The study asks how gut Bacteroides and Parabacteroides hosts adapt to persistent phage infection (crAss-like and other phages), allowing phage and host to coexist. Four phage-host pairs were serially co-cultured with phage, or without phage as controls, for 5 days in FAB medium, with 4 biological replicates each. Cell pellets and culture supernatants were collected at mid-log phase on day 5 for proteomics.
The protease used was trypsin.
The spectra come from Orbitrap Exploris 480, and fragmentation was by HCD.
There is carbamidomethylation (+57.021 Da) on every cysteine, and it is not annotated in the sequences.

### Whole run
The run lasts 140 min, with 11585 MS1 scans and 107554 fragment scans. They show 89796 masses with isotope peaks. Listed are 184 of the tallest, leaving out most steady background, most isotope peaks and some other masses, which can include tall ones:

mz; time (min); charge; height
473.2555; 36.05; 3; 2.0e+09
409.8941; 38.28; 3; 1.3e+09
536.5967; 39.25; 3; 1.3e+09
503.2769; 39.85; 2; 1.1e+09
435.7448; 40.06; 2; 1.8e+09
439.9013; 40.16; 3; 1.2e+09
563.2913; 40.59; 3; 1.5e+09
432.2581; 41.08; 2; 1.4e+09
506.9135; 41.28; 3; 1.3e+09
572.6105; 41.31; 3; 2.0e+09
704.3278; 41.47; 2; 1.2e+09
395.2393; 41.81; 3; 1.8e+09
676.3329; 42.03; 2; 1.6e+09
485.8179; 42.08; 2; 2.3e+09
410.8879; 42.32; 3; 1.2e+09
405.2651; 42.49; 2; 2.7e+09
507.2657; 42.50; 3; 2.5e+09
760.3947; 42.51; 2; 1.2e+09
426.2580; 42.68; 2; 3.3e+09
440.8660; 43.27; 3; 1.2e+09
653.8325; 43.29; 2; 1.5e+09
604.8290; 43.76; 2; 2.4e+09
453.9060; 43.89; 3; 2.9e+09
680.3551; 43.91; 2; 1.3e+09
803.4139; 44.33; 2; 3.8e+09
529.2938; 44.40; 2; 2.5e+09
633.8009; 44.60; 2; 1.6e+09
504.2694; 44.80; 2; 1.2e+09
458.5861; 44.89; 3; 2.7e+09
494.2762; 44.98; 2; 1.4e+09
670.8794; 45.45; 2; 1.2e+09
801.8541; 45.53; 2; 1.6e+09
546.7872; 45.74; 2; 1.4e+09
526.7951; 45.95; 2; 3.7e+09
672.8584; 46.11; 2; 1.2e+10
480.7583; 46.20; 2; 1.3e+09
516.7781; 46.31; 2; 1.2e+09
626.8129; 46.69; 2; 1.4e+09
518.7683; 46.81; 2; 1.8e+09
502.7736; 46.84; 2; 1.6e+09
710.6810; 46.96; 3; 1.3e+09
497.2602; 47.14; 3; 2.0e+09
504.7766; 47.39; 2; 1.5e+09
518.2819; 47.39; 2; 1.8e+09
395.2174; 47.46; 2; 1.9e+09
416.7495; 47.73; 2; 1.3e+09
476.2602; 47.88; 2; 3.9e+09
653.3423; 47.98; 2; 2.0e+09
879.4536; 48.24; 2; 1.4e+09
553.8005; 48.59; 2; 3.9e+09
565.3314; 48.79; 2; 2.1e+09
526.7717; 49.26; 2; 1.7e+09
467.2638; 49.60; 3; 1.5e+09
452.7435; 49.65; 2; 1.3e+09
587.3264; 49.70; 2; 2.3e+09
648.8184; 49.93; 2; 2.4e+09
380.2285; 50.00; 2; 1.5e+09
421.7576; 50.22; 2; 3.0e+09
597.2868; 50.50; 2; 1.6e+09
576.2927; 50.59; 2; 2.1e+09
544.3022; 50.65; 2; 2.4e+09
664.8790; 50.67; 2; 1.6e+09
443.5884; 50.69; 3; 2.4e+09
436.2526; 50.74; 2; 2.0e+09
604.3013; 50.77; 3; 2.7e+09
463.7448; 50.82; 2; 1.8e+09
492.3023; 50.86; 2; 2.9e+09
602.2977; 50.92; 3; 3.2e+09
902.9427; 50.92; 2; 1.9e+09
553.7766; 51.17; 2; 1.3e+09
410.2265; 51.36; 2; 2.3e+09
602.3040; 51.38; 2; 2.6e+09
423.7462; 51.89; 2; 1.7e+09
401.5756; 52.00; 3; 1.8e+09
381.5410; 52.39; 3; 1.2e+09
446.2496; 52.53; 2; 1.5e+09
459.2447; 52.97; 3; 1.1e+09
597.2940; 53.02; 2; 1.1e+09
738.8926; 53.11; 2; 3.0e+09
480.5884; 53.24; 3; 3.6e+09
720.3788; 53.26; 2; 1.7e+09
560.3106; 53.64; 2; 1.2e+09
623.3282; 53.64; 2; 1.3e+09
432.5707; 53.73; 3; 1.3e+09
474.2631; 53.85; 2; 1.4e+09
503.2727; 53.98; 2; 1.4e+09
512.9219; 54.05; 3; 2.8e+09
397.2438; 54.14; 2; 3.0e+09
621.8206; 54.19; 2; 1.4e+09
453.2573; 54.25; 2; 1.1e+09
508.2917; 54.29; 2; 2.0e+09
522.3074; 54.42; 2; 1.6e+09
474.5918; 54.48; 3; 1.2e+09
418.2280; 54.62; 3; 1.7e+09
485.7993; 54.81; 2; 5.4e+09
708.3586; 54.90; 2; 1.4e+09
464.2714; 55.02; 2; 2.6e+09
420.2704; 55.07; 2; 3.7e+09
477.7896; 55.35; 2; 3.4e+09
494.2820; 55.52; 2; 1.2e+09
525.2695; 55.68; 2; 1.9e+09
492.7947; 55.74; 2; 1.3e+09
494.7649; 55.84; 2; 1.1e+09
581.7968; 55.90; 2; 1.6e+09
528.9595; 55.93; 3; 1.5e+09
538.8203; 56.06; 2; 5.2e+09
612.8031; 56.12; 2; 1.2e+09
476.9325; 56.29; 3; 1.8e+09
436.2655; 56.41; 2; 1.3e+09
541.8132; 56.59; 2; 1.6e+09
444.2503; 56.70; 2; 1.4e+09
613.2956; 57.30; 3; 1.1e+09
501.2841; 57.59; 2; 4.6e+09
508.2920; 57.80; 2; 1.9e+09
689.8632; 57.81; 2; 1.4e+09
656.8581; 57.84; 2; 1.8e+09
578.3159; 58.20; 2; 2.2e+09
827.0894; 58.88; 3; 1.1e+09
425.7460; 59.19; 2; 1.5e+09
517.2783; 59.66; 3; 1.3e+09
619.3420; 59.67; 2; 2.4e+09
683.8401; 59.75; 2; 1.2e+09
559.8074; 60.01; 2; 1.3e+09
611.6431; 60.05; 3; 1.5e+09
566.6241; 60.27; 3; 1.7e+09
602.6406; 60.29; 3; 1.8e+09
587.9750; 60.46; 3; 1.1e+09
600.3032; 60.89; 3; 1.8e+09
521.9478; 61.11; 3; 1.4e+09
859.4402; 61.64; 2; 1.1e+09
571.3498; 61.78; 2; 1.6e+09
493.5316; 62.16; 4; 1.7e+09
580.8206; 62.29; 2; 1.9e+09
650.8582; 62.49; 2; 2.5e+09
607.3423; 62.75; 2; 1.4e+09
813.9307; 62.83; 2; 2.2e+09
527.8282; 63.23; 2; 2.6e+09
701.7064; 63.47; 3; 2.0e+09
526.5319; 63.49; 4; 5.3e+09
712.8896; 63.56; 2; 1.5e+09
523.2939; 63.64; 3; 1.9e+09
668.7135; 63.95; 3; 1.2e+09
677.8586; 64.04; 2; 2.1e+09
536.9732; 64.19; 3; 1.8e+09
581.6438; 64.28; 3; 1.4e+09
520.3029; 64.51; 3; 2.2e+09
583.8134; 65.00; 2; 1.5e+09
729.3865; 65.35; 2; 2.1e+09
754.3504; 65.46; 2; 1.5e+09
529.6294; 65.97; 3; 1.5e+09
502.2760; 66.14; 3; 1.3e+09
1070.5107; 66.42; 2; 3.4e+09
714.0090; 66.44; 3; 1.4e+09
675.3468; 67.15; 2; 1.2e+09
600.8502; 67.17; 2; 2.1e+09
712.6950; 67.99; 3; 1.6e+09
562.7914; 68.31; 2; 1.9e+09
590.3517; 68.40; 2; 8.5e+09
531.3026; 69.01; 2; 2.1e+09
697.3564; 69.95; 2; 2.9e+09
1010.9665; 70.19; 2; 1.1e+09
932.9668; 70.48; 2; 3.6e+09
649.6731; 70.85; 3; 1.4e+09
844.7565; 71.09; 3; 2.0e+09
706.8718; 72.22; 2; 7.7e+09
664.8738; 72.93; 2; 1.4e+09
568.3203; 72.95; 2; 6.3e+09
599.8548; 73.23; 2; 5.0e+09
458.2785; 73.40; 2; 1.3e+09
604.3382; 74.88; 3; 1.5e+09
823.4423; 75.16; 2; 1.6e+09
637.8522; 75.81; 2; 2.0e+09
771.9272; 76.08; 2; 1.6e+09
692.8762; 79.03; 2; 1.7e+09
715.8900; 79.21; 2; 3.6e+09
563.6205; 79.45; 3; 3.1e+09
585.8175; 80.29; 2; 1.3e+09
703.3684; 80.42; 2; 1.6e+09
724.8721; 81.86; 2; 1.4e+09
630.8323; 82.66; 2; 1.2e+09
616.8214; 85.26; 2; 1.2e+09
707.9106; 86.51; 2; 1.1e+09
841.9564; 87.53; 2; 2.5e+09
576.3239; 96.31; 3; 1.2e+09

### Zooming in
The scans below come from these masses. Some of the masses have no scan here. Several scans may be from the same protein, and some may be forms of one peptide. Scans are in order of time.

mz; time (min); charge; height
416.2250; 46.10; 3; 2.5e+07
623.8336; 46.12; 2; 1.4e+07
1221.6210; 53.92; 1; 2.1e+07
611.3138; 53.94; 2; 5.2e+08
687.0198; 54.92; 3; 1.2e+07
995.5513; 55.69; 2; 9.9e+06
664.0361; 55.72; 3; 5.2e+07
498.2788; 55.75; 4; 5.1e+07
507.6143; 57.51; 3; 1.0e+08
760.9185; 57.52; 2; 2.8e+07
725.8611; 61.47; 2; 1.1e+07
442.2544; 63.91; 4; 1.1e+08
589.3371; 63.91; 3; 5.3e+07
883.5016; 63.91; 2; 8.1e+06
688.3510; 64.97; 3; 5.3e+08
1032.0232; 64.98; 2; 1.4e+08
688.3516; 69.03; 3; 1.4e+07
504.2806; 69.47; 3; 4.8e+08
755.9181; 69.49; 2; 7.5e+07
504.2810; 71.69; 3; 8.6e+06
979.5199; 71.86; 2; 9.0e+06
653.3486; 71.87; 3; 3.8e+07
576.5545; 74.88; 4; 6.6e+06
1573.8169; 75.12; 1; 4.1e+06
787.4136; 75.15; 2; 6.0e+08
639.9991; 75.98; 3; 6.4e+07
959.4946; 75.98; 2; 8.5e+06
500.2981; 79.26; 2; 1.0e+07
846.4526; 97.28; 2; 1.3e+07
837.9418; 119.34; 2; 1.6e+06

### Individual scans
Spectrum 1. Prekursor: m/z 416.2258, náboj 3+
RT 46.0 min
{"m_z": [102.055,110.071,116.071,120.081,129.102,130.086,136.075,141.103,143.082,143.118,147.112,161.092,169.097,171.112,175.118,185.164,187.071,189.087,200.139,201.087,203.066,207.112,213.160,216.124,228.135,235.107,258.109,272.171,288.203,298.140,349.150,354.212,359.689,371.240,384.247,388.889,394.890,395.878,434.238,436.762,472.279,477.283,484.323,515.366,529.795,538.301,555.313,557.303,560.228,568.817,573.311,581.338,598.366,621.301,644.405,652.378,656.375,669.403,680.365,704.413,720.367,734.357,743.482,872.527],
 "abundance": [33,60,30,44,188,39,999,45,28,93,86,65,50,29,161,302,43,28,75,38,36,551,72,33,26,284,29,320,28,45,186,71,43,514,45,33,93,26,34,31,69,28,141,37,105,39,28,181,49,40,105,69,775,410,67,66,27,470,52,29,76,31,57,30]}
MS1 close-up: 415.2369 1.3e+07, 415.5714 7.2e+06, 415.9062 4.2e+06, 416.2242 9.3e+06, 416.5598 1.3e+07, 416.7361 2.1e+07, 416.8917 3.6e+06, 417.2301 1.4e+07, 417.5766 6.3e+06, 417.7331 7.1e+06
Proposed sequence: TSDAEVEKVLR
Confidence: strong
Source protein: Multifunctional fusion protein (secF, A0A3E4L2A3, Bacteroides intestinalis)
Explained peaks: y1 at 175.118, y2 at 288.203, y4 at 515.366, y5 at 644.405, y6 at 743.482, y7 at 872.527, y7^2 at 436.762, y8^2 at 472.279, y9^2 at 529.795, y10^2 at 573.311, b2 at 189.087, a2 at 161.092, Imm-E at 102.055
Probable co-eluting peptide: YANIPVR [z=2] - b2 at 235.107, b3 at 349.150, y3 at 371.240, y4 at 484.323, y5 at 598.366, y6 at 669.403

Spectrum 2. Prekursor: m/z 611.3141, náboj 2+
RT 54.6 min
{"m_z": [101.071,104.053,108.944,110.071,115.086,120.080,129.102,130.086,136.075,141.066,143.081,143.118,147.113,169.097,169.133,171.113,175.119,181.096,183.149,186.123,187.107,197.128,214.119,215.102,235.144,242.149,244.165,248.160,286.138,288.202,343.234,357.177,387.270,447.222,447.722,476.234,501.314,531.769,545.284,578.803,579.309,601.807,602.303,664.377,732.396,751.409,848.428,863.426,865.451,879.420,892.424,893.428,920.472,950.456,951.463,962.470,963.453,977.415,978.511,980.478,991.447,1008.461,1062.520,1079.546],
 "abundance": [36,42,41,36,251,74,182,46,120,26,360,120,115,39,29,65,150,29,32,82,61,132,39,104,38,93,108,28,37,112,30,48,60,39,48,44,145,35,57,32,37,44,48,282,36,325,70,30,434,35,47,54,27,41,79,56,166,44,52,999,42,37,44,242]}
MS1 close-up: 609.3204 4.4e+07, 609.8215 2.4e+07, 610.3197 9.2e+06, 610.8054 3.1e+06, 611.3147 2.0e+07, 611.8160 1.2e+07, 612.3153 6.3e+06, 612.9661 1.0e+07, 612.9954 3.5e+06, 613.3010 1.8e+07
Proposed sequence: AAVDNSYNVLR
Confidence: very strong
Source protein: Multifunctional fusion protein (secF, A0A3E4L2A3, Bacteroides intestinalis)
Explained peaks: y1 at 175.119, y2 at 288.202, y3 at 387.270, y4 at 501.314, y5 at 664.377, y6 at 751.409, y7 at 865.451, y8 at 980.478, y9 at 1079.546, b2 at 143.081, b3 at 242.149, b4 at 357.177, y7-17 at 848.428, y8-18 at 962.470, y8-17 at 963.453, y9-17 at 1062.520, y9-17^2 at 531.769, a2 at 115.086, p-18^2 at 602.303, internal-AV-28 at 143.118, internal-AV at 171.113, internal-NV-28 at 186.123, internal-VD-28 at 187.107, internal-NV at 214.119, internal-VD at 215.102, internal-AVD at 286.138, Imm-Y at 136.075

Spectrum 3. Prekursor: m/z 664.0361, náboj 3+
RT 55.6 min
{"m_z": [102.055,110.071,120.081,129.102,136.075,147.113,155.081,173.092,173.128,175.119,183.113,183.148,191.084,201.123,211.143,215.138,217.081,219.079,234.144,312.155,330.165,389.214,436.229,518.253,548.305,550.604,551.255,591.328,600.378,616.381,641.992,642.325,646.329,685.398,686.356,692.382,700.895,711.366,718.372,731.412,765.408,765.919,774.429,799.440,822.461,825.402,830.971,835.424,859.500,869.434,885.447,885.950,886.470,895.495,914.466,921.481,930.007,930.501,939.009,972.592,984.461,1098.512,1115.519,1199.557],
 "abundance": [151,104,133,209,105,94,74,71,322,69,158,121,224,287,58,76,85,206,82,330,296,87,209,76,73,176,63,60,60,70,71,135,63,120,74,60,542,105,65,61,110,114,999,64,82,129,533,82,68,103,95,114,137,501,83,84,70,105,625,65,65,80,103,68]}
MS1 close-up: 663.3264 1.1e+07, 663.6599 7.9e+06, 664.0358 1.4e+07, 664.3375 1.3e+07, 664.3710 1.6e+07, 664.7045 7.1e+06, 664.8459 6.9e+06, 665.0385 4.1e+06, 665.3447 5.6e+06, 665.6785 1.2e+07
Proposed sequence: LSELFATQQLKDKVNQK
Confidence: very strong
Source protein: Multifunctional fusion protein (secF, A0A3E4L2A3, Bacteroides intestinalis)
Explained peaks: y1 at 147.113, y3 at 389.214, y5 at 616.381, y7 at 859.500, y8 at 972.592, y12^2 at 700.895, y13^2 at 774.429, y14^2 at 830.971, y15^2 at 895.495, y16^2 at 939.009, b2 at 201.123, b3 at 330.165, y1-18 at 129.102, y12-17^2 at 692.382, y13-17^2 at 765.919, y14-17^2 at 822.461, y16-18^2 at 930.007, y16-17^2 at 930.501, b2-18 at 183.113, b3-18 at 312.155, a2 at 173.128, internal-AT-18 at 155.081, internal-AT at 173.092, internal-SE at 217.081, Imm-E at 102.055, Imm-F at 120.081
Probable co-eluting peptide: M[Oxidation]ATIDKLTNDGTYSNLSK [z=3] - b2 at 219.079, y2 at 234.144, y5 at 548.305, y6 at 711.366, y8 at 869.434, y9 at 984.461, y10 at 1098.512, y11 at 1199.557

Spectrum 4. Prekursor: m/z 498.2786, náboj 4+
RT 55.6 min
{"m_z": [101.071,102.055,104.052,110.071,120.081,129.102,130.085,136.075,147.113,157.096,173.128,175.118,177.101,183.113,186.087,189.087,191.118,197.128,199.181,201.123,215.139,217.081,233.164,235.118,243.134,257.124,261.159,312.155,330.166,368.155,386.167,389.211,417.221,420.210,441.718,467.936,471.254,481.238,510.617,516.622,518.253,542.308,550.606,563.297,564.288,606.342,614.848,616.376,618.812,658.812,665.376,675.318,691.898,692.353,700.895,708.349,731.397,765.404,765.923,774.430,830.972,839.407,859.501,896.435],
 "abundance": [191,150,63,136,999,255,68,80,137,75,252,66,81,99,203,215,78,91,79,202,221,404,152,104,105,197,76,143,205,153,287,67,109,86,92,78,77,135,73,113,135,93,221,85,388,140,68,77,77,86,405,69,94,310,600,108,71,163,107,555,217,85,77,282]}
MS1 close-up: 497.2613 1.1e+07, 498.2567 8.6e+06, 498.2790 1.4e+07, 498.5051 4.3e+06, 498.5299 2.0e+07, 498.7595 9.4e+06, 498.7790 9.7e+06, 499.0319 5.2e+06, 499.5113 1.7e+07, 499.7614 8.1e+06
The same neutral mass as scan 3, in a different charge state and at about the same time. Shared peaks include scan 3's b3, y1, y3, y5, y7, y12^2, y13^2 and y14^2.
Proposed sequence: LSELFATQQLKDKVNQK
Confidence: very strong
Source protein: Multifunctional fusion protein (secF, A0A3E4L2A3, Bacteroides intestinalis)
Explained peaks: y1 at 147.113, y3 at 389.211, y5 at 616.376, y6 at 731.397, y7 at 859.501, y10^2 at 614.848, y11^2 at 665.376, y12^2 at 700.895, y13^2 at 774.430, y13^3 at 516.622, y14^2 at 830.972, b2 at 201.123, b3 at 330.166, y1-18 at 129.102, y1-17 at 130.085, y4-17 at 471.254, y9-17^2 at 542.308, y10-17^2 at 606.342, y13-17^2 at 765.923, b2-18 at 183.113, b3-18 at 312.155, a2 at 173.128, internal-SE-28 at 189.087, internal-EL-28 at 215.139, internal-SE at 217.081, internal-LF-28 at 233.164, internal-EL at 243.134, internal-QQ at 257.124, internal-LF at 261.159, Imm-Q at 101.071, Imm-E at 102.055, Imm-F at 120.081

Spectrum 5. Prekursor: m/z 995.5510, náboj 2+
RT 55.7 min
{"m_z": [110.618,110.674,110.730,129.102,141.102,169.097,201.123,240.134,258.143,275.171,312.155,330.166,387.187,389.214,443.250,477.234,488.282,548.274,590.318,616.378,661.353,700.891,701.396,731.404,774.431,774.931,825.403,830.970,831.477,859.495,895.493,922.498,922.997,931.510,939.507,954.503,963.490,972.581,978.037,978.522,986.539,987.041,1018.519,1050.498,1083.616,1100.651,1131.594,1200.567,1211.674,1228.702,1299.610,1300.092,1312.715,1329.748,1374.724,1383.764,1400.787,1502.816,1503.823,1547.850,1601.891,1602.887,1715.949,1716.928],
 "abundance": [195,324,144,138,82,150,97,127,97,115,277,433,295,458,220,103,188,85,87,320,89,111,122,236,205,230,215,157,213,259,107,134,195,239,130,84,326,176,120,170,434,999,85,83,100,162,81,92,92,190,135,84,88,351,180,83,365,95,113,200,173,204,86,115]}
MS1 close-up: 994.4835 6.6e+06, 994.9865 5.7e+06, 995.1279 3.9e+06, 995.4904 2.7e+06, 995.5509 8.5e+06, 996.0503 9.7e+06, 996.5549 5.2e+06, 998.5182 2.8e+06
Same neutral mass as scan 3, in a different charge state and at about the same time. Recurring here: that scan's y3, y5, y7, y8, y12^2, y13^2, y14^2 and y15^2.
Proposed sequence: LSELFATQQLKDKVNQK
Confidence: very strong
Source protein: Multifunctional fusion protein (secF, A0A3E4L2A3, Bacteroides intestinalis)
Explained peaks: y2 at 275.171, y3 at 389.214, y4 at 488.282, y5 at 616.378, y6 at 731.404, y7 at 859.495, y8 at 972.581, y10 at 1228.702, y11 at 1329.748, y12 at 1400.787, y12^2 at 700.891, y13 at 1547.850, y13^2 at 774.431, y14^2 at 830.970, y15^2 at 895.493, b2 at 201.123, b3 at 330.166, b4 at 443.250, b5 at 590.318, b6 at 661.353, b9 at 1018.519, b10 at 1131.594, b12 at 1374.724, b13 at 1502.816, b14 at 1601.891, b16^2 at 922.498, y1-18 at 129.102, y2-17 at 258.143, y9-17 at 1083.616, y10-17 at 1211.674, y11-17 at 1312.715, y12-17 at 1383.764, b3-18 at 312.155, p-18^2 at 986.539, p-17^2 at 987.041, internal-SELF at 477.234, y12^2+i at 701.396, y13^2+i at 774.931, y14^2+i at 831.477, b16^2+i at 922.997, b13+i at 1503.823, b14+i at 1602.887

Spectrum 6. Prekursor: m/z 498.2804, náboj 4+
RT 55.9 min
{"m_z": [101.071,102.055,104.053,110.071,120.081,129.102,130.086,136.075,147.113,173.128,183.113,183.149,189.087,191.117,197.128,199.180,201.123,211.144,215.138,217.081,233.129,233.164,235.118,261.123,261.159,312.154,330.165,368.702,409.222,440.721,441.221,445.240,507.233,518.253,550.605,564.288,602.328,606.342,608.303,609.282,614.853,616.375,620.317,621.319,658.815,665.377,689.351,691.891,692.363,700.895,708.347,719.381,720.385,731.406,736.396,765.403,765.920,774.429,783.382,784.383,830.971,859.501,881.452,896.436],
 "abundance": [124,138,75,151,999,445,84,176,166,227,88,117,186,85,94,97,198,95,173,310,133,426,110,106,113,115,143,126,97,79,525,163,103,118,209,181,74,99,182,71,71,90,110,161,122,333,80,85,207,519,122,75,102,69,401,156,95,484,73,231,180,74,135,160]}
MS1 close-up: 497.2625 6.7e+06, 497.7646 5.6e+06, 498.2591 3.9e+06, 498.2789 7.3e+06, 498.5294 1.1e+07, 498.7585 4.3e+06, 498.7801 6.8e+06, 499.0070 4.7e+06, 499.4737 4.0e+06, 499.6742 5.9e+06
Same neutral mass as scan 5, at another charge and at about the same time. The peaks in common include scan 5's b2, b3, y5, y6, y7, y12^2, y13^2 and y14^2.
Proposed sequence: LSELFATQQLKDKVNQK
Confidence: very strong
Source protein: Multifunctional fusion protein (secF, A0A3E4L2A3, Bacteroides intestinalis)
Explained peaks: y1 at 147.113, y5 at 616.375, y6 at 731.406, y7 at 859.501, y10^2 at 614.853, y11^2 at 665.377, y12^2 at 700.895, y13^2 at 774.429, y14^2 at 830.971, b2 at 201.123, b3 at 330.165, y1-18 at 129.102, y1-17 at 130.086, y10-17^2 at 606.342, y12-18^2 at 691.891, y13-17^2 at 765.920, b2-18 at 183.113, b3-18 at 312.154, a2 at 173.128, Imm-Q at 101.071, Imm-E at 102.055, Imm-F at 120.081

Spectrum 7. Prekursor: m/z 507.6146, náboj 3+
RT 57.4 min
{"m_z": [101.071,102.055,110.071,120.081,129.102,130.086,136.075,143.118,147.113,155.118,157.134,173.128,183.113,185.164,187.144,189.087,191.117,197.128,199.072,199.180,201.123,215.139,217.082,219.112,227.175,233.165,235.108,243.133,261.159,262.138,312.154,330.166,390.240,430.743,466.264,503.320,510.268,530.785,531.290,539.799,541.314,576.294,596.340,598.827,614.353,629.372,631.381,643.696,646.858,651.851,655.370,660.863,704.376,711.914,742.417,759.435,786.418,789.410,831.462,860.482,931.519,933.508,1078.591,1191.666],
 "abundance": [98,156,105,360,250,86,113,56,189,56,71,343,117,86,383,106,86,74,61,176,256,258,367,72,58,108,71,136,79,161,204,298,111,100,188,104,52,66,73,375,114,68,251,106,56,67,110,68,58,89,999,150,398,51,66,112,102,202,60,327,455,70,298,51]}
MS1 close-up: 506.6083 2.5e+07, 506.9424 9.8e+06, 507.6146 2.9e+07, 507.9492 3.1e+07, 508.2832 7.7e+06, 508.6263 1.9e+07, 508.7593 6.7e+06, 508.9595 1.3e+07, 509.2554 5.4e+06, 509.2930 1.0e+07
Relative to scan 4, the neutral mass is about 469.26 Da lighter. The peaks in common include scan 4's b2, b3 and y1. Moved by the same mass, divided by the ion's charge: that scan's y6 to 262.138 (y2 here), y7 to 390.240 (y3 here), y11^2 to 430.743 (y7^2 here), y12^2 to 466.264 (y8^2 here), y13^2 to 539.799 (y9^2 here).
Proposed sequence: LSELFATQQLKDK
Confidence: very strong
Source protein: Multifunctional fusion protein (secF, A0A3E4L2A3, Bacteroides intestinalis)
Explained peaks: y1 at 147.113, y2 at 262.138, y3 at 390.240, y4 at 503.320, y5 at 631.381, y6 at 759.435, y7 at 860.482, y7^2 at 430.743, y8 at 931.519, y8^2 at 466.264, y9 at 1078.591, y9^2 at 539.799, y10 at 1191.666, y10^2 at 596.340, y11^2 at 660.863, y12^2 at 704.376, b2 at 201.123, b3 at 330.166, y1-18 at 129.102, y1-17 at 130.086, y5-17 at 614.353, y6-17 at 742.417, y9-17^2 at 531.290, y11-18^2 at 651.851, b2-18 at 183.113, b3-18 at 312.154, a2 at 173.128, internal-SE-28 at 189.087, internal-FA-28 at 191.117, internal-SE-18 at 199.072, internal-EL-28 at 215.139, internal-SE at 217.082, internal-FA at 219.112, internal-LF-28 at 233.165, internal-EL at 243.133, internal-LF at 261.159, Imm-Q at 101.071, Imm-E at 102.055, Imm-F at 120.081

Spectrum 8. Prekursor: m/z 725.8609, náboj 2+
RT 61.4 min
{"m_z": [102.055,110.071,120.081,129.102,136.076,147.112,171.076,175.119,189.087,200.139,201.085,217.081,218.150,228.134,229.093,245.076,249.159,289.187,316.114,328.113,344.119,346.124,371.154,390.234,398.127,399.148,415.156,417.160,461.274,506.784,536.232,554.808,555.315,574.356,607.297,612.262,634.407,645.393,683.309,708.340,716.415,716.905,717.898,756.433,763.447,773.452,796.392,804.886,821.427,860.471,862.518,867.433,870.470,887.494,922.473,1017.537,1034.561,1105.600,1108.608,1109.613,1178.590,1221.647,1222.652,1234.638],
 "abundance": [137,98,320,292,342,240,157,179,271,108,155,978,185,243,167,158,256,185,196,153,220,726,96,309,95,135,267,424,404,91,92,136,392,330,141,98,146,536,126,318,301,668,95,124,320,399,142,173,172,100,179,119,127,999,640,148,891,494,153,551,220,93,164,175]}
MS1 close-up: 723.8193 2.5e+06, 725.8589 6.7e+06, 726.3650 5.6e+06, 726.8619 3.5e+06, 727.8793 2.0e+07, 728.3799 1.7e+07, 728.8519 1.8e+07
Proposed sequence: TDEAFNQALATAAK
Confidence: very strong
Source protein: Multifunctional fusion protein (secF, A0A3E4L2A3, Bacteroides intestinalis)
Explained peaks: y1 at 147.112, y2 at 218.150, y3 at 289.187, y4 at 390.234, y5 at 461.274, y6 at 574.356, y7 at 645.393, y8 at 773.452, y9 at 887.494, y10 at 1034.561, y11 at 1105.600, y12 at 1234.638, b2 at 217.081, b3 at 346.124, b4 at 417.160, y1-18 at 129.102, y2-18 at 200.139, y9-17 at 870.470, y10-17 at 1017.537, b3-18 at 328.113, b4-18 at 399.148, a2 at 189.087, internal-EA at 201.085, internal-DE at 245.076, internal-DEA at 316.114, Imm-E at 102.055, Imm-F at 120.081
Probable co-eluting peptide: NNDAITLTGNNFR [z=2] - y1 at 175.119, b2 at 229.093, b3 at 344.119, b4 at 415.156, y5 at 607.297, y6 at 708.340, y7 at 821.427, y8 at 922.473

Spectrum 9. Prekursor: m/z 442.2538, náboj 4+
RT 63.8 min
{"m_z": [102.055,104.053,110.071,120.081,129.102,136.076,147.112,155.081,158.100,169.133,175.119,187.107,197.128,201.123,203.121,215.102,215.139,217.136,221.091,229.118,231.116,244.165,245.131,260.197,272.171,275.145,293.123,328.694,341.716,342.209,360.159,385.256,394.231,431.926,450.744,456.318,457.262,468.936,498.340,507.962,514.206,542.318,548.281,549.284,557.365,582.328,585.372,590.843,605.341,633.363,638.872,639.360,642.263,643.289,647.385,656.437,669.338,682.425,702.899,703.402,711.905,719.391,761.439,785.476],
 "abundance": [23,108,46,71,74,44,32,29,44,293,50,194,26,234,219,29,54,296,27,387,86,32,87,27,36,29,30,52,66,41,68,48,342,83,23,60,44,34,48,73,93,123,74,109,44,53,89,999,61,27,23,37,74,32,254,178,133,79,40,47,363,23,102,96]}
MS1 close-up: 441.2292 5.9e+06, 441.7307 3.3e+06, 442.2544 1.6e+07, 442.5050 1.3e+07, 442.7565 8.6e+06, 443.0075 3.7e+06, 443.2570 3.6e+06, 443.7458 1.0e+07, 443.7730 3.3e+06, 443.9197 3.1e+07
Proposed sequence: IMVELPGIKEPERVR
Confidence: very strong
Source protein: Multifunctional fusion protein (secF, A0A3E4L2A3, Bacteroides intestinalis)
Explained peaks: y1 at 175.119, y5^2 at 328.694, y7^2 at 457.262, y9^2 at 542.318, y10^2 at 590.843, y10^3 at 394.231, y11^2 at 647.385, y11^3 at 431.926, y12^2 at 711.905, y13^2 at 761.439, y13^3 at 507.962, b2 at 245.131, y5-17 at 639.360, y10-17^2 at 582.328, y11-17^2 at 638.872, y12-18^2 at 702.899, a2 at 217.136, internal-PG at 155.081, internal-VE-28 at 201.123, internal-MV-28 at 203.121, internal-VE at 229.118, internal-MV at 231.116, internal-MVE at 360.159, Imm-E at 102.055, Imm-M at 104.053, y12-18^2+i at 703.402

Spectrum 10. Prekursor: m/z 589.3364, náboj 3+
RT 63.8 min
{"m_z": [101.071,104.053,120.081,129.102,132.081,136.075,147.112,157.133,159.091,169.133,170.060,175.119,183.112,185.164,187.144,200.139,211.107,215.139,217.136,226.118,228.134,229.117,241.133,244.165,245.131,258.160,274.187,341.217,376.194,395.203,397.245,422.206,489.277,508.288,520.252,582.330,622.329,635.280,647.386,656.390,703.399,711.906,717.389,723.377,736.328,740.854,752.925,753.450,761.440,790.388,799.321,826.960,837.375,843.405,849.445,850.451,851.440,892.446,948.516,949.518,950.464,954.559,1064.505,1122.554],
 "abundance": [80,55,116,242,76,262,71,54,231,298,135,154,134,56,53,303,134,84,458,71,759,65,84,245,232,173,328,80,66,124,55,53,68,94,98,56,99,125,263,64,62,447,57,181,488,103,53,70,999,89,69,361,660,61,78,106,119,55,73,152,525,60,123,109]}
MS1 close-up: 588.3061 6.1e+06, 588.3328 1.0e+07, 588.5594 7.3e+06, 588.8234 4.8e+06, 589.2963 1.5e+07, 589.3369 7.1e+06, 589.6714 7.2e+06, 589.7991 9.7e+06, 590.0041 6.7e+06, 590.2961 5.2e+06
Same neutral mass as scan 9, at another charge and at about the same time. The peaks in common include scan 9's b2, y1, y11^2, y12^2 and y13^2.
Proposed sequence: IMVELPGIKEPERVR
Confidence: very strong
Source protein: Multifunctional fusion protein (secF, A0A3E4L2A3, Bacteroides intestinalis)
Explained peaks: y1 at 175.119, y2 at 274.187, y11^2 at 647.386, y12^2 at 711.906, y13^2 at 761.440, y14^2 at 826.960, b2 at 245.131, y10-17^2 at 582.330, y12-17^2 at 703.399, y13-17^2 at 752.925, a2 at 217.136, Imm-M at 104.053
Probable co-eluting peptide: LNLTTDMDVR [z=2] - b2 at 228.134, b3 at 341.217, y4 at 520.252, y5 at 635.280, y6 at 736.328, y7 at 837.375, y8 at 950.464, y9 at 1064.505

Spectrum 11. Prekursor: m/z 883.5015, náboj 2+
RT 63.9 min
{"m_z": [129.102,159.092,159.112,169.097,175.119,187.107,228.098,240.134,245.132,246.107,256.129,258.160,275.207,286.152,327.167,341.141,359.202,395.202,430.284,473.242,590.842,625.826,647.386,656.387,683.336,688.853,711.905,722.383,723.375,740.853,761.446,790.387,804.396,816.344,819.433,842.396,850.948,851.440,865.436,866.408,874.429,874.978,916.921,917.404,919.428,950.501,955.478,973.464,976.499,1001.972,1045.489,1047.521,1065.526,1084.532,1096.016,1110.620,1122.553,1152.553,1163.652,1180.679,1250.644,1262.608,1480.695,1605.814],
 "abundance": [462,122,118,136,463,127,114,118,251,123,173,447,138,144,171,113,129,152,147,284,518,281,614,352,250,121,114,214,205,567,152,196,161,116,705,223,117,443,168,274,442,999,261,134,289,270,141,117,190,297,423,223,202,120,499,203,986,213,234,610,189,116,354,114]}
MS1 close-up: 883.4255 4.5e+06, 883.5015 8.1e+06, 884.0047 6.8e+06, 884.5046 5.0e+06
Same neutral mass as scan 10, at another charge and at about the same time. Recurring here: scan 10's b2, y1, y11^2, y12^2 and y13^2.
Proposed sequence: IMVELPGIKEPERVR
Confidence: very strong
Source protein: Multifunctional fusion protein (secF, A0A3E4L2A3, Bacteroides intestinalis)
Explained peaks: y1 at 175.119, y3 at 430.284, y5 at 656.387, y10 at 1180.679, y10^2 at 590.842, y11^2 at 647.386, y12^2 at 711.905, y13^2 at 761.446, b2 at 245.132, b4 at 473.242, b10 at 1110.620, y10-17 at 1163.652, b7-18 at 722.383

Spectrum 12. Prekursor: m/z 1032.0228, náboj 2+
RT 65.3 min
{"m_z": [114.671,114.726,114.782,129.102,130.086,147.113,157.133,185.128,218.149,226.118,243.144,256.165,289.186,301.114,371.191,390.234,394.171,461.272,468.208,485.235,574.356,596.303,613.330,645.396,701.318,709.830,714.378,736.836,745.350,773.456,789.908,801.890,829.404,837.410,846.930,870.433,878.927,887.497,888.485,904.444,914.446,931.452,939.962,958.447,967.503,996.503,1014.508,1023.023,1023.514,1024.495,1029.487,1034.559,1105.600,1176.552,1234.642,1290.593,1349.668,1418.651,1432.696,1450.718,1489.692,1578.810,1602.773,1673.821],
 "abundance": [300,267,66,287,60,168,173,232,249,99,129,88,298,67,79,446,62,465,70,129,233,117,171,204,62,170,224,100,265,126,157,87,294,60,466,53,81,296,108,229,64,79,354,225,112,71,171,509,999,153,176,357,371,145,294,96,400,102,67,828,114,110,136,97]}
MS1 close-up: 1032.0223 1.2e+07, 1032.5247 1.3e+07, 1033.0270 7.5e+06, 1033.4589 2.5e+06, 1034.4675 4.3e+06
Compared with scan 8, this peptide measures about 612.32 Da heavier. The peaks in common include that scan's y5, y6, y7, y8, y9, y10, y11 and y12. Shifted by that mass: that scan's b2 to 829.404 (b8 here), b3 to 958.447 (b9 here), b4 to 1029.487 (b10 here).
Proposed sequence: ALADNKTDEAFNQALATAAK
Confidence: very strong
Source protein: Multifunctional fusion protein (secF, A0A3E4L2A3, Bacteroides intestinalis)
Explained peaks: y1 at 147.113, y2 at 218.149, y3 at 289.186, y4 at 390.234, y5 at 461.272, y6 at 574.356, y7 at 645.396, y8 at 773.456, y9 at 887.497, y10 at 1034.559, y11 at 1105.600, y12 at 1234.642, y13 at 1349.668, y14 at 1450.718, y15 at 1578.810, y15^2 at 789.908, y16^2 at 846.930, y17^2 at 904.444, y18^2 at 939.962, y19^2 at 996.503, b2 at 185.128, b3 at 256.165, b4 at 371.191, b5 at 485.235, b6 at 613.330, b7 at 714.378, b8 at 829.404, b9 at 958.447, b10 at 1029.487, b11 at 1176.552, b12 at 1290.593, b13 at 1418.651, b13^2 at 709.830, b14 at 1489.692, b14^2 at 745.350, b15 at 1602.773, b15^2 at 801.890, b16 at 1673.821, b16^2 at 837.410, y1-18 at 129.102, y1-17 at 130.086, y14-18 at 1432.696, y18-17^2 at 931.452, b5-17 at 468.208, b6-17 at 596.303, b13-17^2 at 701.318, b14-17^2 at 736.836, b17-18^2 at 878.927, b18-18^2 at 914.446, a2 at 157.133, p-18^2 at 1023.023, p-17^2 at 1023.514, internal-NK at 243.144, internal-ADN at 301.114

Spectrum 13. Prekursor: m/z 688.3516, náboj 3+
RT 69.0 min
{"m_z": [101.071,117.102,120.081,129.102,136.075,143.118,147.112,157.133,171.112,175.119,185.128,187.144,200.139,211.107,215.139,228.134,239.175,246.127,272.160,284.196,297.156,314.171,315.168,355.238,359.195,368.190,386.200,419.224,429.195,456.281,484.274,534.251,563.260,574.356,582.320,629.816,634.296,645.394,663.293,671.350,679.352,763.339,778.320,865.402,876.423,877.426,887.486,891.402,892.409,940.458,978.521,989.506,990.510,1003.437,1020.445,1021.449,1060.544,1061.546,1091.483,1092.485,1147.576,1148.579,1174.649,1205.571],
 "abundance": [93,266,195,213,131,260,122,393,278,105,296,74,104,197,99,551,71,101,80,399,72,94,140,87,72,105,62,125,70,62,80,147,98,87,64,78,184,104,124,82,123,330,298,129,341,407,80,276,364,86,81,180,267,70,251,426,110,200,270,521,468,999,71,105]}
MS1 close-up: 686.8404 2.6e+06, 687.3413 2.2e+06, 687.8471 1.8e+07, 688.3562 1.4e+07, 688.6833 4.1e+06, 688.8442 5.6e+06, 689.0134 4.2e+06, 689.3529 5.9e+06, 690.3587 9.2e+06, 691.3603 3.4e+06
Same neutral mass as scan 12, at another charge, but 4 min later. The peaks in common include scan 12's b2, y1, y6, y7 and y9.
Proposed sequence: ALADNKTDEAFNQALATAAK
Confidence: strong
Source protein: Multifunctional fusion protein (secF, A0A3E4L2A3, Bacteroides intestinalis)
Explained peaks: y1 at 147.112, y6 at 574.356, y7 at 645.394, y9 at 887.486, b2 at 185.128, y1-18 at 129.102, y2-18 at 200.139, y3-17 at 272.160, a2 at 157.133, Imm-Q at 101.071, Imm-F at 120.081
Probable co-eluting peptide: VQSALLEAMQER [z=2] - y1 at 175.119, b2 at 228.134, b3 at 315.168, b4 at 386.200, y4 at 563.260, y5 at 634.296, y6 at 763.339, y7 at 876.423, y8 at 989.506, y9 at 1060.544, y10 at 1147.576

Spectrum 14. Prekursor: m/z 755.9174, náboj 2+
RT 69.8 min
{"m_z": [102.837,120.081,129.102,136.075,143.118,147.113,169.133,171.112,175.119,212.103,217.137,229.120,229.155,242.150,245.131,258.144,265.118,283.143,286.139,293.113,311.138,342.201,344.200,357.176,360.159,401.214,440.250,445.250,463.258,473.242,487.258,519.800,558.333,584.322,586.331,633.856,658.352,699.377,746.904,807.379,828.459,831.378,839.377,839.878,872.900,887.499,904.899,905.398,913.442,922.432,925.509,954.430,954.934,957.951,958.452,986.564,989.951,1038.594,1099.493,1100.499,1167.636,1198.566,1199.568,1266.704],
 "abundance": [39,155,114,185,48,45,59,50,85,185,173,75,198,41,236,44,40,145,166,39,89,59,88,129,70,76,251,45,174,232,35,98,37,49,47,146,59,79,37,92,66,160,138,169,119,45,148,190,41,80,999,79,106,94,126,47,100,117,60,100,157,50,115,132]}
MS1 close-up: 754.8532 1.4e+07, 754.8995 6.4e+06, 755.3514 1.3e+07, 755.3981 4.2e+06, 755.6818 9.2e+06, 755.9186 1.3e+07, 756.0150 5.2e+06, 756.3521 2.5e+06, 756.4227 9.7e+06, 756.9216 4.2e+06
Compared with scan 9, the neutral mass is about 255.17 Da lighter. The peaks in common include scan 9's b2 and y1. Shifted by that mass, divided by the ion's charge: that scan's y10^2 to 463.258 (y8^2 here), y11^2 to 519.800 (y9^2 here), y12^2 to 584.322 (y10^2 here), y13^2 to 633.856 (y11^2 here).
Proposed sequence: IMVELPGIKEPER
Confidence: very strong
Source protein: Multifunctional fusion protein (secF, A0A3E4L2A3, Bacteroides intestinalis)
Explained peaks: y1 at 175.119, y3 at 401.214, y5 at 658.352, y7 at 828.459, y8 at 925.509, y8^2 at 463.258, y9 at 1038.594, y9^2 at 519.800, y10 at 1167.636, y10^2 at 584.322, y11 at 1266.704, y11^2 at 633.856, y12^2 at 699.377, b2 at 245.131, b3 at 344.200, b4 at 473.242, b5 at 586.331, a2 at 217.137, a4 at 445.250, a5 at 558.333, internal-GI-28 at 143.118, internal-GI at 171.112, internal-VE at 229.120, internal-KE at 258.144, internal-VEL at 342.201, internal-MVE at 360.159

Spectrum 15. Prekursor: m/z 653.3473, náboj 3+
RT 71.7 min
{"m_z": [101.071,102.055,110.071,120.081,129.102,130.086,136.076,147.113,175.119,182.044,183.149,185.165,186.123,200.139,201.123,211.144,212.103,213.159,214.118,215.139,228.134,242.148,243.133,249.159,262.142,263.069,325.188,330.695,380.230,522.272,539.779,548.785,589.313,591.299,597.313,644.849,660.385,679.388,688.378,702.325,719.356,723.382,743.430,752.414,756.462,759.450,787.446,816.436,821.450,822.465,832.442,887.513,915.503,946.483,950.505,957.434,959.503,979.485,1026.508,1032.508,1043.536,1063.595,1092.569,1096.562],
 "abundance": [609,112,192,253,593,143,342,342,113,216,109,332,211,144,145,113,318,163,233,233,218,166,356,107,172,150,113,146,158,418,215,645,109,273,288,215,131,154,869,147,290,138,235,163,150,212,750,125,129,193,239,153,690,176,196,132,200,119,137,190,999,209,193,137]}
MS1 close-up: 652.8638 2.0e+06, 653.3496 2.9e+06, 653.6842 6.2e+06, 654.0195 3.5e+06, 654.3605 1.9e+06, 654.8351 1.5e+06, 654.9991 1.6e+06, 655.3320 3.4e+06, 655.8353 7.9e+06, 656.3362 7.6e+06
Proposed sequence: IDRFGVVQPNIQSLEDK
Confidence: very strong
Source protein: Multifunctional fusion protein (secF, A0A3E4L2A3, Bacteroides intestinalis)
Explained peaks: y1 at 147.113, y2 at 262.142, y5 at 591.299, y6 at 719.356, y7 at 832.442, y8 at 946.483, y9 at 1043.536, y9^2 at 522.272, b5 at 589.313, b6 at 688.378, b7 at 787.446, b8 at 915.503, y1-18 at 129.102, y1-17 at 130.086, y6-17 at 702.325, y9-17 at 1026.508, a2 at 201.123, a6 at 660.385, a7 at 759.450, a8 at 887.513, internal-VQP at 325.188, Imm-Q at 101.071, Imm-E at 102.055, Imm-F at 120.081

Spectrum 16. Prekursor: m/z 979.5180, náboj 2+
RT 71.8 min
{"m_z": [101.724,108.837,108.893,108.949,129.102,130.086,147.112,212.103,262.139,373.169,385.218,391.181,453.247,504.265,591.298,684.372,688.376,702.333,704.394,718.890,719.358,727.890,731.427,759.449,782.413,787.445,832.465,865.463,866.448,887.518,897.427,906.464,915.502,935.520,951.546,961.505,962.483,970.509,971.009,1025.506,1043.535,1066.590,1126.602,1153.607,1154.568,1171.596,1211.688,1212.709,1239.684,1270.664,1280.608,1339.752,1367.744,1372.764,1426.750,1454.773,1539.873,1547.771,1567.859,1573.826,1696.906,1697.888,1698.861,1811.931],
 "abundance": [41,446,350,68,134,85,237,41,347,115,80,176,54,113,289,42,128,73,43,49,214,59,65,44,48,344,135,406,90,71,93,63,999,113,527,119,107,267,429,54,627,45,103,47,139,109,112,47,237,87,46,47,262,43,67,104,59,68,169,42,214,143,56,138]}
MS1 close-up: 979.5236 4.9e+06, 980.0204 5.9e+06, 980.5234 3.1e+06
Same neutral mass as scan 15, in a different charge state and at about the same time. Recurring here: scan 15's b6, b7, b8, y1, y2, y5, y6 and y9.
Proposed sequence: IDRFGVVQPNIQSLEDK
Confidence: very strong
Source protein: Multifunctional fusion protein (secF, A0A3E4L2A3, Bacteroides intestinalis)
Explained peaks: y1 at 147.112, y2 at 262.139, y3 at 391.181, y4 at 504.265, y5 at 591.298, y6 at 719.358, y9 at 1043.535, y10 at 1171.596, y11 at 1270.664, y13 at 1426.750, y14 at 1573.826, y15^2 at 865.463, b3 at 385.218, b6 at 688.376, b7 at 787.445, b8 at 915.502, b10 at 1126.602, b11 at 1239.684, b12 at 1367.744, b12^2 at 684.372, b13 at 1454.773, b13^2 at 727.890, b14 at 1567.859, b15 at 1696.906, b16 at 1811.931, b16^2 at 906.464, y1-18 at 129.102, y1-17 at 130.086, y3-18 at 373.169, y6-17 at 702.333, y10-17 at 1154.568, b13-18^2 at 718.890, a7 at 759.449, a11 at 1211.688, a12 at 1339.752, p-18^2 at 970.509, p-17^2 at 971.009, internal-PN at 212.103, internal-QPNI at 453.247

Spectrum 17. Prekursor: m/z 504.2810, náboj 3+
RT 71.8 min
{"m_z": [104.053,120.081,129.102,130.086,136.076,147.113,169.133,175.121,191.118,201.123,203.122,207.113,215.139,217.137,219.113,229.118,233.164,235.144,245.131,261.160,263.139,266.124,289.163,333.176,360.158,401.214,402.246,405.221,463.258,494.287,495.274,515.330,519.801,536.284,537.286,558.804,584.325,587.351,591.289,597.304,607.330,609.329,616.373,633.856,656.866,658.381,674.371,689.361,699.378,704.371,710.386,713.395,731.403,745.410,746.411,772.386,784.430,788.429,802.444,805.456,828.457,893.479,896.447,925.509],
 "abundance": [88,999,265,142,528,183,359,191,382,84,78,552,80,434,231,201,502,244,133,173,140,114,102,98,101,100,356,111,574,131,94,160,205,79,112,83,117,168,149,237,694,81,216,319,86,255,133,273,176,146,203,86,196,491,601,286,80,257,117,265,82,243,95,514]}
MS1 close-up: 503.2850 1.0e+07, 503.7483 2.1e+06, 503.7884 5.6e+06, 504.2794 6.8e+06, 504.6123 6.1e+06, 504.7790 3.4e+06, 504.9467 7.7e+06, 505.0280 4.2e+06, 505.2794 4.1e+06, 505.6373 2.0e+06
The same neutral mass as scan 14, at another charge, but 2 min later. Shared peaks include that scan's y3, y7, y8, y8^2, y9^2, y10^2, y11^2 and y12^2.
Proposed sequence: IMVELPGIKEPER
Confidence: very strong
Source protein: Multifunctional fusion protein (secF, A0A3E4L2A3, Bacteroides intestinalis)
Explained peaks: y1 at 175.121, y3 at 401.214, y7 at 828.457, y8 at 925.509, y8^2 at 463.258, y9^2 at 519.801, y10^2 at 584.325, y11^2 at 633.856, y12^2 at 699.378, b2 at 245.131, a2 at 217.137, Imm-M at 104.053

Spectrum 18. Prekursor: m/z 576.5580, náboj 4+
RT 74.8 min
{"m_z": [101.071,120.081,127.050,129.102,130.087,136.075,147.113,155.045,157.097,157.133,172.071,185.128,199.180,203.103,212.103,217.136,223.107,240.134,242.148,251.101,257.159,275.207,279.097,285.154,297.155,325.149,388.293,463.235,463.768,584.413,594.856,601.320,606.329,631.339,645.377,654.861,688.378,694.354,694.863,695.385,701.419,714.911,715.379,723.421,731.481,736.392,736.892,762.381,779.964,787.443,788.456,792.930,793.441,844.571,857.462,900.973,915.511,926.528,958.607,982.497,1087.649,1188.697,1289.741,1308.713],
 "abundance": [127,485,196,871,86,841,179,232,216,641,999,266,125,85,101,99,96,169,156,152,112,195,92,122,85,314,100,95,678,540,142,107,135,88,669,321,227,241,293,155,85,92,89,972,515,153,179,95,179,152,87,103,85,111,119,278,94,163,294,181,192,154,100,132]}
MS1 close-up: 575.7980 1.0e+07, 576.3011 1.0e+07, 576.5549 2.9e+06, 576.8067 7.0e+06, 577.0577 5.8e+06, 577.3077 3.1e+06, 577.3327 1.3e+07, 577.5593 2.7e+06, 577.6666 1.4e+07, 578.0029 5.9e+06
Proposed sequence: unknown

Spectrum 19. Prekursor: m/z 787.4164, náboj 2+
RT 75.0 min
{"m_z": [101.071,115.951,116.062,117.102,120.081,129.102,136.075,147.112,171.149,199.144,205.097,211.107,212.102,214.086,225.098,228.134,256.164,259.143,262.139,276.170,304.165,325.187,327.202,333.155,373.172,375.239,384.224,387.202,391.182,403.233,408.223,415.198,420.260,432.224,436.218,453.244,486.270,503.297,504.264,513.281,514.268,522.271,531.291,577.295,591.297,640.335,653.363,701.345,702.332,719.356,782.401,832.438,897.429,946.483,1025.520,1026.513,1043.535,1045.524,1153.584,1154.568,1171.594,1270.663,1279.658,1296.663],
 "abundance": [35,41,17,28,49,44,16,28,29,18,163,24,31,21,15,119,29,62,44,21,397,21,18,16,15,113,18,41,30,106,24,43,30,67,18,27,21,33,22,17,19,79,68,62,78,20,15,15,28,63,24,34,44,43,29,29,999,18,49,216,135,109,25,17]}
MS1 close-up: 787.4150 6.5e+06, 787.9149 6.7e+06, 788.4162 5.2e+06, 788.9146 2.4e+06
Relative to scan 15, the neutral mass is about 384.20 Da lighter. Recurring here: scan 15's y1, y2, y5, y6, y7, y8, y9 and y9^2. Moved by the same mass: that scan's b7 to 403.233 (b4 here), b8 to 531.291 (b5 here).
Proposed sequence: FGVVQPNIQSLEDK
Confidence: very strong
Source protein: Multifunctional fusion protein (secF, A0A3E4L2A3, Bacteroides intestinalis)
Explained peaks: y1 at 147.112, y2 at 262.139, y3 at 391.182, y4 at 504.264, y5 at 591.297, y6 at 719.356, y7 at 832.438, y8 at 946.483, y9 at 1043.535, y9^2 at 522.271, y10 at 1171.594, y11 at 1270.663, b2 at 205.097, b3 at 304.165, b4 at 403.233, b5 at 531.291, y1-18 at 129.102, y3-18 at 373.172, y6-18 at 701.345, y6-17 at 702.332, y9-18 at 1025.520, y9-17 at 1026.513, y10-18 at 1153.584, y10-17 at 1154.568, y10-18^2 at 577.295, b5-18 at 513.281, b5-17 at 514.268, a3 at 276.170, a4 at 375.239, a5 at 503.297, internal-VV-28 at 171.149, internal-VV at 199.144, internal-PN at 212.102, internal-VQ at 228.134, internal-GVV at 256.164, internal-VQP at 325.187, internal-VVQ at 327.202, internal-GVVQ at 384.224, internal-QPNI at 453.244, internal-PNIQSL at 653.363, Imm-Q at 101.071, Imm-F at 120.081

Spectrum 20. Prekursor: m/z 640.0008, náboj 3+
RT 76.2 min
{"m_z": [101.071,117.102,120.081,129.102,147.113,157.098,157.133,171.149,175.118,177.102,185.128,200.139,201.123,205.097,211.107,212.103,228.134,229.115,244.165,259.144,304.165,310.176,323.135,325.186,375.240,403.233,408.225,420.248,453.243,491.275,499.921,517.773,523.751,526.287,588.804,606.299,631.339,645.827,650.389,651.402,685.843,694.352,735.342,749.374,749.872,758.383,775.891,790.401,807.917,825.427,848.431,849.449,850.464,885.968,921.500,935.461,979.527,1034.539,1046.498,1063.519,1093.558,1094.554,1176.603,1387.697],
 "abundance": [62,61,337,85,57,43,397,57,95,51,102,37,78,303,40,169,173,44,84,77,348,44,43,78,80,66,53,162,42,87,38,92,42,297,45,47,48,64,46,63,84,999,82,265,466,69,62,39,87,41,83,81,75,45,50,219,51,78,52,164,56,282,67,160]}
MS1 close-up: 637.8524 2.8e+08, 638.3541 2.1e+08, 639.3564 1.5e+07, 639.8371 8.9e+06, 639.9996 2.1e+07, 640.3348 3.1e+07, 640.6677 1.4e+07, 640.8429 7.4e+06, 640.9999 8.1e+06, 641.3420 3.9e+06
Compared with scan 19, the neutral mass is about 344.16 Da heavier. The peaks in common include that scan's b2, b3 and b4. Moved by the same mass: that scan's y1 to 491.275 (y4 here), y2 to 606.299 (y5 here), y3 to 735.342 (y6 here), y4 to 848.431 (y7 here), y5 to 935.461 (y8 here).
Proposed sequence: FGVVQPNIQSLEDKMGR
Confidence: very strong
Source protein: Multifunctional fusion protein (secF, A0A3E4L2A3, Bacteroides intestinalis)
Explained peaks: y1 at 175.118, y4 at 491.275, y5 at 606.299, y6 at 735.342, y7 at 848.431, y8 at 935.461, y9 at 1063.519, y10 at 1176.603, y10^2 at 588.804, y11^2 at 645.827, y12 at 1387.697, y12^2 at 694.352, y13^2 at 758.383, y14^2 at 807.917, y16^2 at 885.968, b2 at 205.097, b3 at 304.165, b4 at 403.233, y9-17 at 1046.498, y9-17^2 at 523.751, y12-17^2 at 685.843, y13-18^2 at 749.374, y13-17^2 at 749.872, a2 at 177.102, a4 at 375.240, internal-GV-28 at 129.102, internal-GV at 157.098, internal-VQ-28 at 200.139, internal-SL at 201.123, internal-PN at 212.103, internal-VQ at 228.134, internal-VQP at 325.186, internal-QPNI at 453.243, Imm-Q at 101.071, Imm-F at 120.081

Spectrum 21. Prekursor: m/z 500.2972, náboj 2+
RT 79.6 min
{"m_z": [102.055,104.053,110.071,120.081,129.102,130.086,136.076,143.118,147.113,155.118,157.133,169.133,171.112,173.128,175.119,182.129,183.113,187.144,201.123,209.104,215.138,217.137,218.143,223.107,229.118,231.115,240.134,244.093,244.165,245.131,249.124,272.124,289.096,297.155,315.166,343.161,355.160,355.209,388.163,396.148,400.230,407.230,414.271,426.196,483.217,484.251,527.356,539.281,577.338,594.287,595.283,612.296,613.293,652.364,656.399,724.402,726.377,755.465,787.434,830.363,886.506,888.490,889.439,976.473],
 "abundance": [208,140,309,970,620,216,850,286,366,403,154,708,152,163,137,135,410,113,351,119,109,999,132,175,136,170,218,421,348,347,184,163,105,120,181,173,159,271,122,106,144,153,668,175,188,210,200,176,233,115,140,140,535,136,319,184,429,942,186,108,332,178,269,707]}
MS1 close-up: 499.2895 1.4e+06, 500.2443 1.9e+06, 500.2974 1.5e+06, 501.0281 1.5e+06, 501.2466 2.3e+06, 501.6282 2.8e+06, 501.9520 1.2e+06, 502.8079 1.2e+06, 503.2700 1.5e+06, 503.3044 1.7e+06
Relative to scan 14, the neutral mass is about 511.24 Da lighter. Recurring here: that scan's b2. Moved by the same mass: that scan's y5 to 147.113 (y1 here), y8 to 414.271 (y4 here), y9 to 527.356 (y5 here), y10 to 656.399 (y6 here), y11 to 755.465 (y7 here).
Proposed sequence: IMVELPGIK
Confidence: very strong
Source protein: Multifunctional fusion protein (secF, A0A3E4L2A3, Bacteroides intestinalis)
Explained peaks: y1 at 147.113, y4 at 414.271, y5 at 527.356, y6 at 656.399, y7 at 755.465, y8 at 886.506, b2 at 245.131, y1-18 at 129.102, y1-17 at 130.086, a2 at 217.137, Imm-E at 102.055, Imm-M at 104.053

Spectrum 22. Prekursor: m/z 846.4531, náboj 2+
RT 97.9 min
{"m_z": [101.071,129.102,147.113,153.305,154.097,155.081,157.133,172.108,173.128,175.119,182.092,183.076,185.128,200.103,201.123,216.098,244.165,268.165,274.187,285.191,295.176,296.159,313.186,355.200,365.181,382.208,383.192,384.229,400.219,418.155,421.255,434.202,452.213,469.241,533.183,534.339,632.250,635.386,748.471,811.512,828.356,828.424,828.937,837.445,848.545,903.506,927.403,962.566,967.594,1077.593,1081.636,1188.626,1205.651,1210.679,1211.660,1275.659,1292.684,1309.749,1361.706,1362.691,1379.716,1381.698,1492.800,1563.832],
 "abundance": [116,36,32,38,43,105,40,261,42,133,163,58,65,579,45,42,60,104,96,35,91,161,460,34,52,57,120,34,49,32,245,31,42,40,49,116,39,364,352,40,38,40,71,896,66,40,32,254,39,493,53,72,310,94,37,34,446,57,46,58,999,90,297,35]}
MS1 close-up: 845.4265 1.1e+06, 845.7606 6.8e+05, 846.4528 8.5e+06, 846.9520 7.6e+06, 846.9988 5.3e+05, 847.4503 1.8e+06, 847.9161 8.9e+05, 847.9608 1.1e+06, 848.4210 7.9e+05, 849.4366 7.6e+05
Proposed sequence: QAISSQDDVITLFVR
Confidence: very strong
Source protein: Multifunctional fusion protein (secF, A0A3E4L2A3, Bacteroides intestinalis)
Explained peaks: y1 at 175.119, y2 at 274.187, y3 at 421.255, y4 at 534.339, y5 at 635.386, y6 at 748.471, y8 at 962.566, y9 at 1077.593, y10 at 1205.651, y11 at 1292.684, y12 at 1379.716, y13 at 1492.800, y14 at 1563.832, b2 at 200.103, b3 at 313.186, b4 at 400.219, y10-17 at 1188.626, y11-17 at 1275.659, y12-18 at 1361.706, y12-17 at 1362.691, b2-18 at 182.092, b2-17 at 183.076, b3-18 at 295.176, b3-17 at 296.159, b4-18 at 382.208, b4-17 at 383.192, b5-18 at 469.241, b9-17 at 927.403, a1 at 101.071, a2 at 172.108, a3 at 285.191, p-18^2 at 837.445, internal-IS-28 at 173.128, internal-IS at 201.123, internal-SQ at 216.098, internal-SSQD at 418.155
Probable co-eluting peptide: IAAQVENGVLNINLPK [z=2] - y1 at 147.113, b2 at 185.128, y2 at 244.165, y9 at 967.594, y10 at 1081.636, y11 at 1210.679, y12 at 1309.749

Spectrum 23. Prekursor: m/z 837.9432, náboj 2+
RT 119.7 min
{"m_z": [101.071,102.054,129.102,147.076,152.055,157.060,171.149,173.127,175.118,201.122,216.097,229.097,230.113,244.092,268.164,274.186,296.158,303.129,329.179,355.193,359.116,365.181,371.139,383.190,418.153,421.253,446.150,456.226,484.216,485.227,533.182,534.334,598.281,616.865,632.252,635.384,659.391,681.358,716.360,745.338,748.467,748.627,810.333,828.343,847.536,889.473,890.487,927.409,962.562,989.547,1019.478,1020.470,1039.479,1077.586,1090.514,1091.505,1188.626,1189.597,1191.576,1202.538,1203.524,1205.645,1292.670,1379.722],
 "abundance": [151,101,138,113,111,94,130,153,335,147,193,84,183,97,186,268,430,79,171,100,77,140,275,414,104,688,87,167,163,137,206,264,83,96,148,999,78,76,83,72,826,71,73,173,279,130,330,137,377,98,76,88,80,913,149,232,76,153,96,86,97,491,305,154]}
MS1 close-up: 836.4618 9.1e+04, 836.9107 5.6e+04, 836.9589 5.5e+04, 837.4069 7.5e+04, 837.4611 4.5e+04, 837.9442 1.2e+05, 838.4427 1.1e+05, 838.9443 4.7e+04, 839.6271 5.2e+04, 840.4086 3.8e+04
Against scan 22, the neutral mass is about 17.02 Da lighter. Recurring here: scan 22's y3, y4, y5, y6, y8, y9, y10 and y11. Moved by the same mass: that scan's b3 to 296.158, b4 to 383.190.
Proposed sequence: [Gln->pyro-Glu]-QAISSQDDVITLFVR
Confidence: strong
Source protein: Multifunctional fusion protein (secF, A0A3E4L2A3, Bacteroides intestinalis)
Explained peaks: y1 at 175.118, y2 at 274.186, y3 at 421.253, y4 at 534.334, y5 at 635.384, y6 at 748.467, y7 at 847.536, y8 at 962.562, y9 at 1077.586, y10 at 1205.645, y11 at 1292.670, b3 at 296.158, b4 at 383.190, b6 at 598.281, y10-17 at 1188.626, y12-18^2 at 681.358, b4-18 at 365.181, a3 at 268.164, a4 at 355.193, internal-IS-28 at 173.127, internal-IS at 201.122, internal-SQ at 216.097, internal-QD at 244.092, internal-SSQ at 303.129, internal-QDD at 359.116, internal-SSQD at 418.153, internal-SQDD at 446.150, Imm-Q at 101.071

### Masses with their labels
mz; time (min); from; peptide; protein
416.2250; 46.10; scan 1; TSDAEVEKVLR; secF
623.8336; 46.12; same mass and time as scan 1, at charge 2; TSDAEVEKVLR; secF
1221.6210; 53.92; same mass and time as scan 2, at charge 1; AAVDNSYNVLR; secF
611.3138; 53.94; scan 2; AAVDNSYNVLR; secF
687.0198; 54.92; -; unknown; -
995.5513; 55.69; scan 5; LSELFATQQLKDKVNQK; secF
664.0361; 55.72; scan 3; LSELFATQQLKDKVNQK; secF
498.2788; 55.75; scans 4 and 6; LSELFATQQLKDKVNQK; secF
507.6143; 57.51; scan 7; LSELFATQQLKDK; secF
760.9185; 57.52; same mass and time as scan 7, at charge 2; LSELFATQQLKDK; secF
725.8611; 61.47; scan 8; TDEAFNQALATAAK; secF
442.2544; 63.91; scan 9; IMVELPGIKEPERVR; secF
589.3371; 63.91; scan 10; IMVELPGIKEPERVR; secF
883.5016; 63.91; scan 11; IMVELPGIKEPERVR; secF
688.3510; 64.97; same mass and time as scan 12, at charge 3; ALADNKTDEAFNQALATAAK; secF
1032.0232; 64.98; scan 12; ALADNKTDEAFNQALATAAK; secF
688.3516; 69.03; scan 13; ALADNKTDEAFNQALATAAK; secF
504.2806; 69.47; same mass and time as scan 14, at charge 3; IMVELPGIKEPER; secF
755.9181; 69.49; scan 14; IMVELPGIKEPER; secF
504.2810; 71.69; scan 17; IMVELPGIKEPER; secF
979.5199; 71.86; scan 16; IDRFGVVQPNIQSLEDK; secF
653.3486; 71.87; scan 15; IDRFGVVQPNIQSLEDK; secF
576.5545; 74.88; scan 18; unknown; -
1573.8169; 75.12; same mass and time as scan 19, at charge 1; FGVVQPNIQSLEDK; secF
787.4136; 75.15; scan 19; FGVVQPNIQSLEDK; secF
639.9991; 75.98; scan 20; FGVVQPNIQSLEDKMGR; secF
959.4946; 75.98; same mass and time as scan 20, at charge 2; FGVVQPNIQSLEDKMGR; secF
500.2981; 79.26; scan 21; IMVELPGIK; secF
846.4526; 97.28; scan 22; QAISSQDDVITLFVR; secF
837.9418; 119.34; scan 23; [Gln->pyro-Glu]-QAISSQDDVITLFVR; secF

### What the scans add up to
- Scans 1, 2, 3, 4, 5, 6, 7, 8, 9, 10, 11, 12, 13, 14, 15, 16, 17, 19, 20, 21, 22 and 23: 13 peptides of Multifunctional fusion protein (secF, A0A3E4L2A3, Bacteroides intestinalis). These scans cover residues 97-131, 142-169, 174-184 and 187-221 of its 999 residues.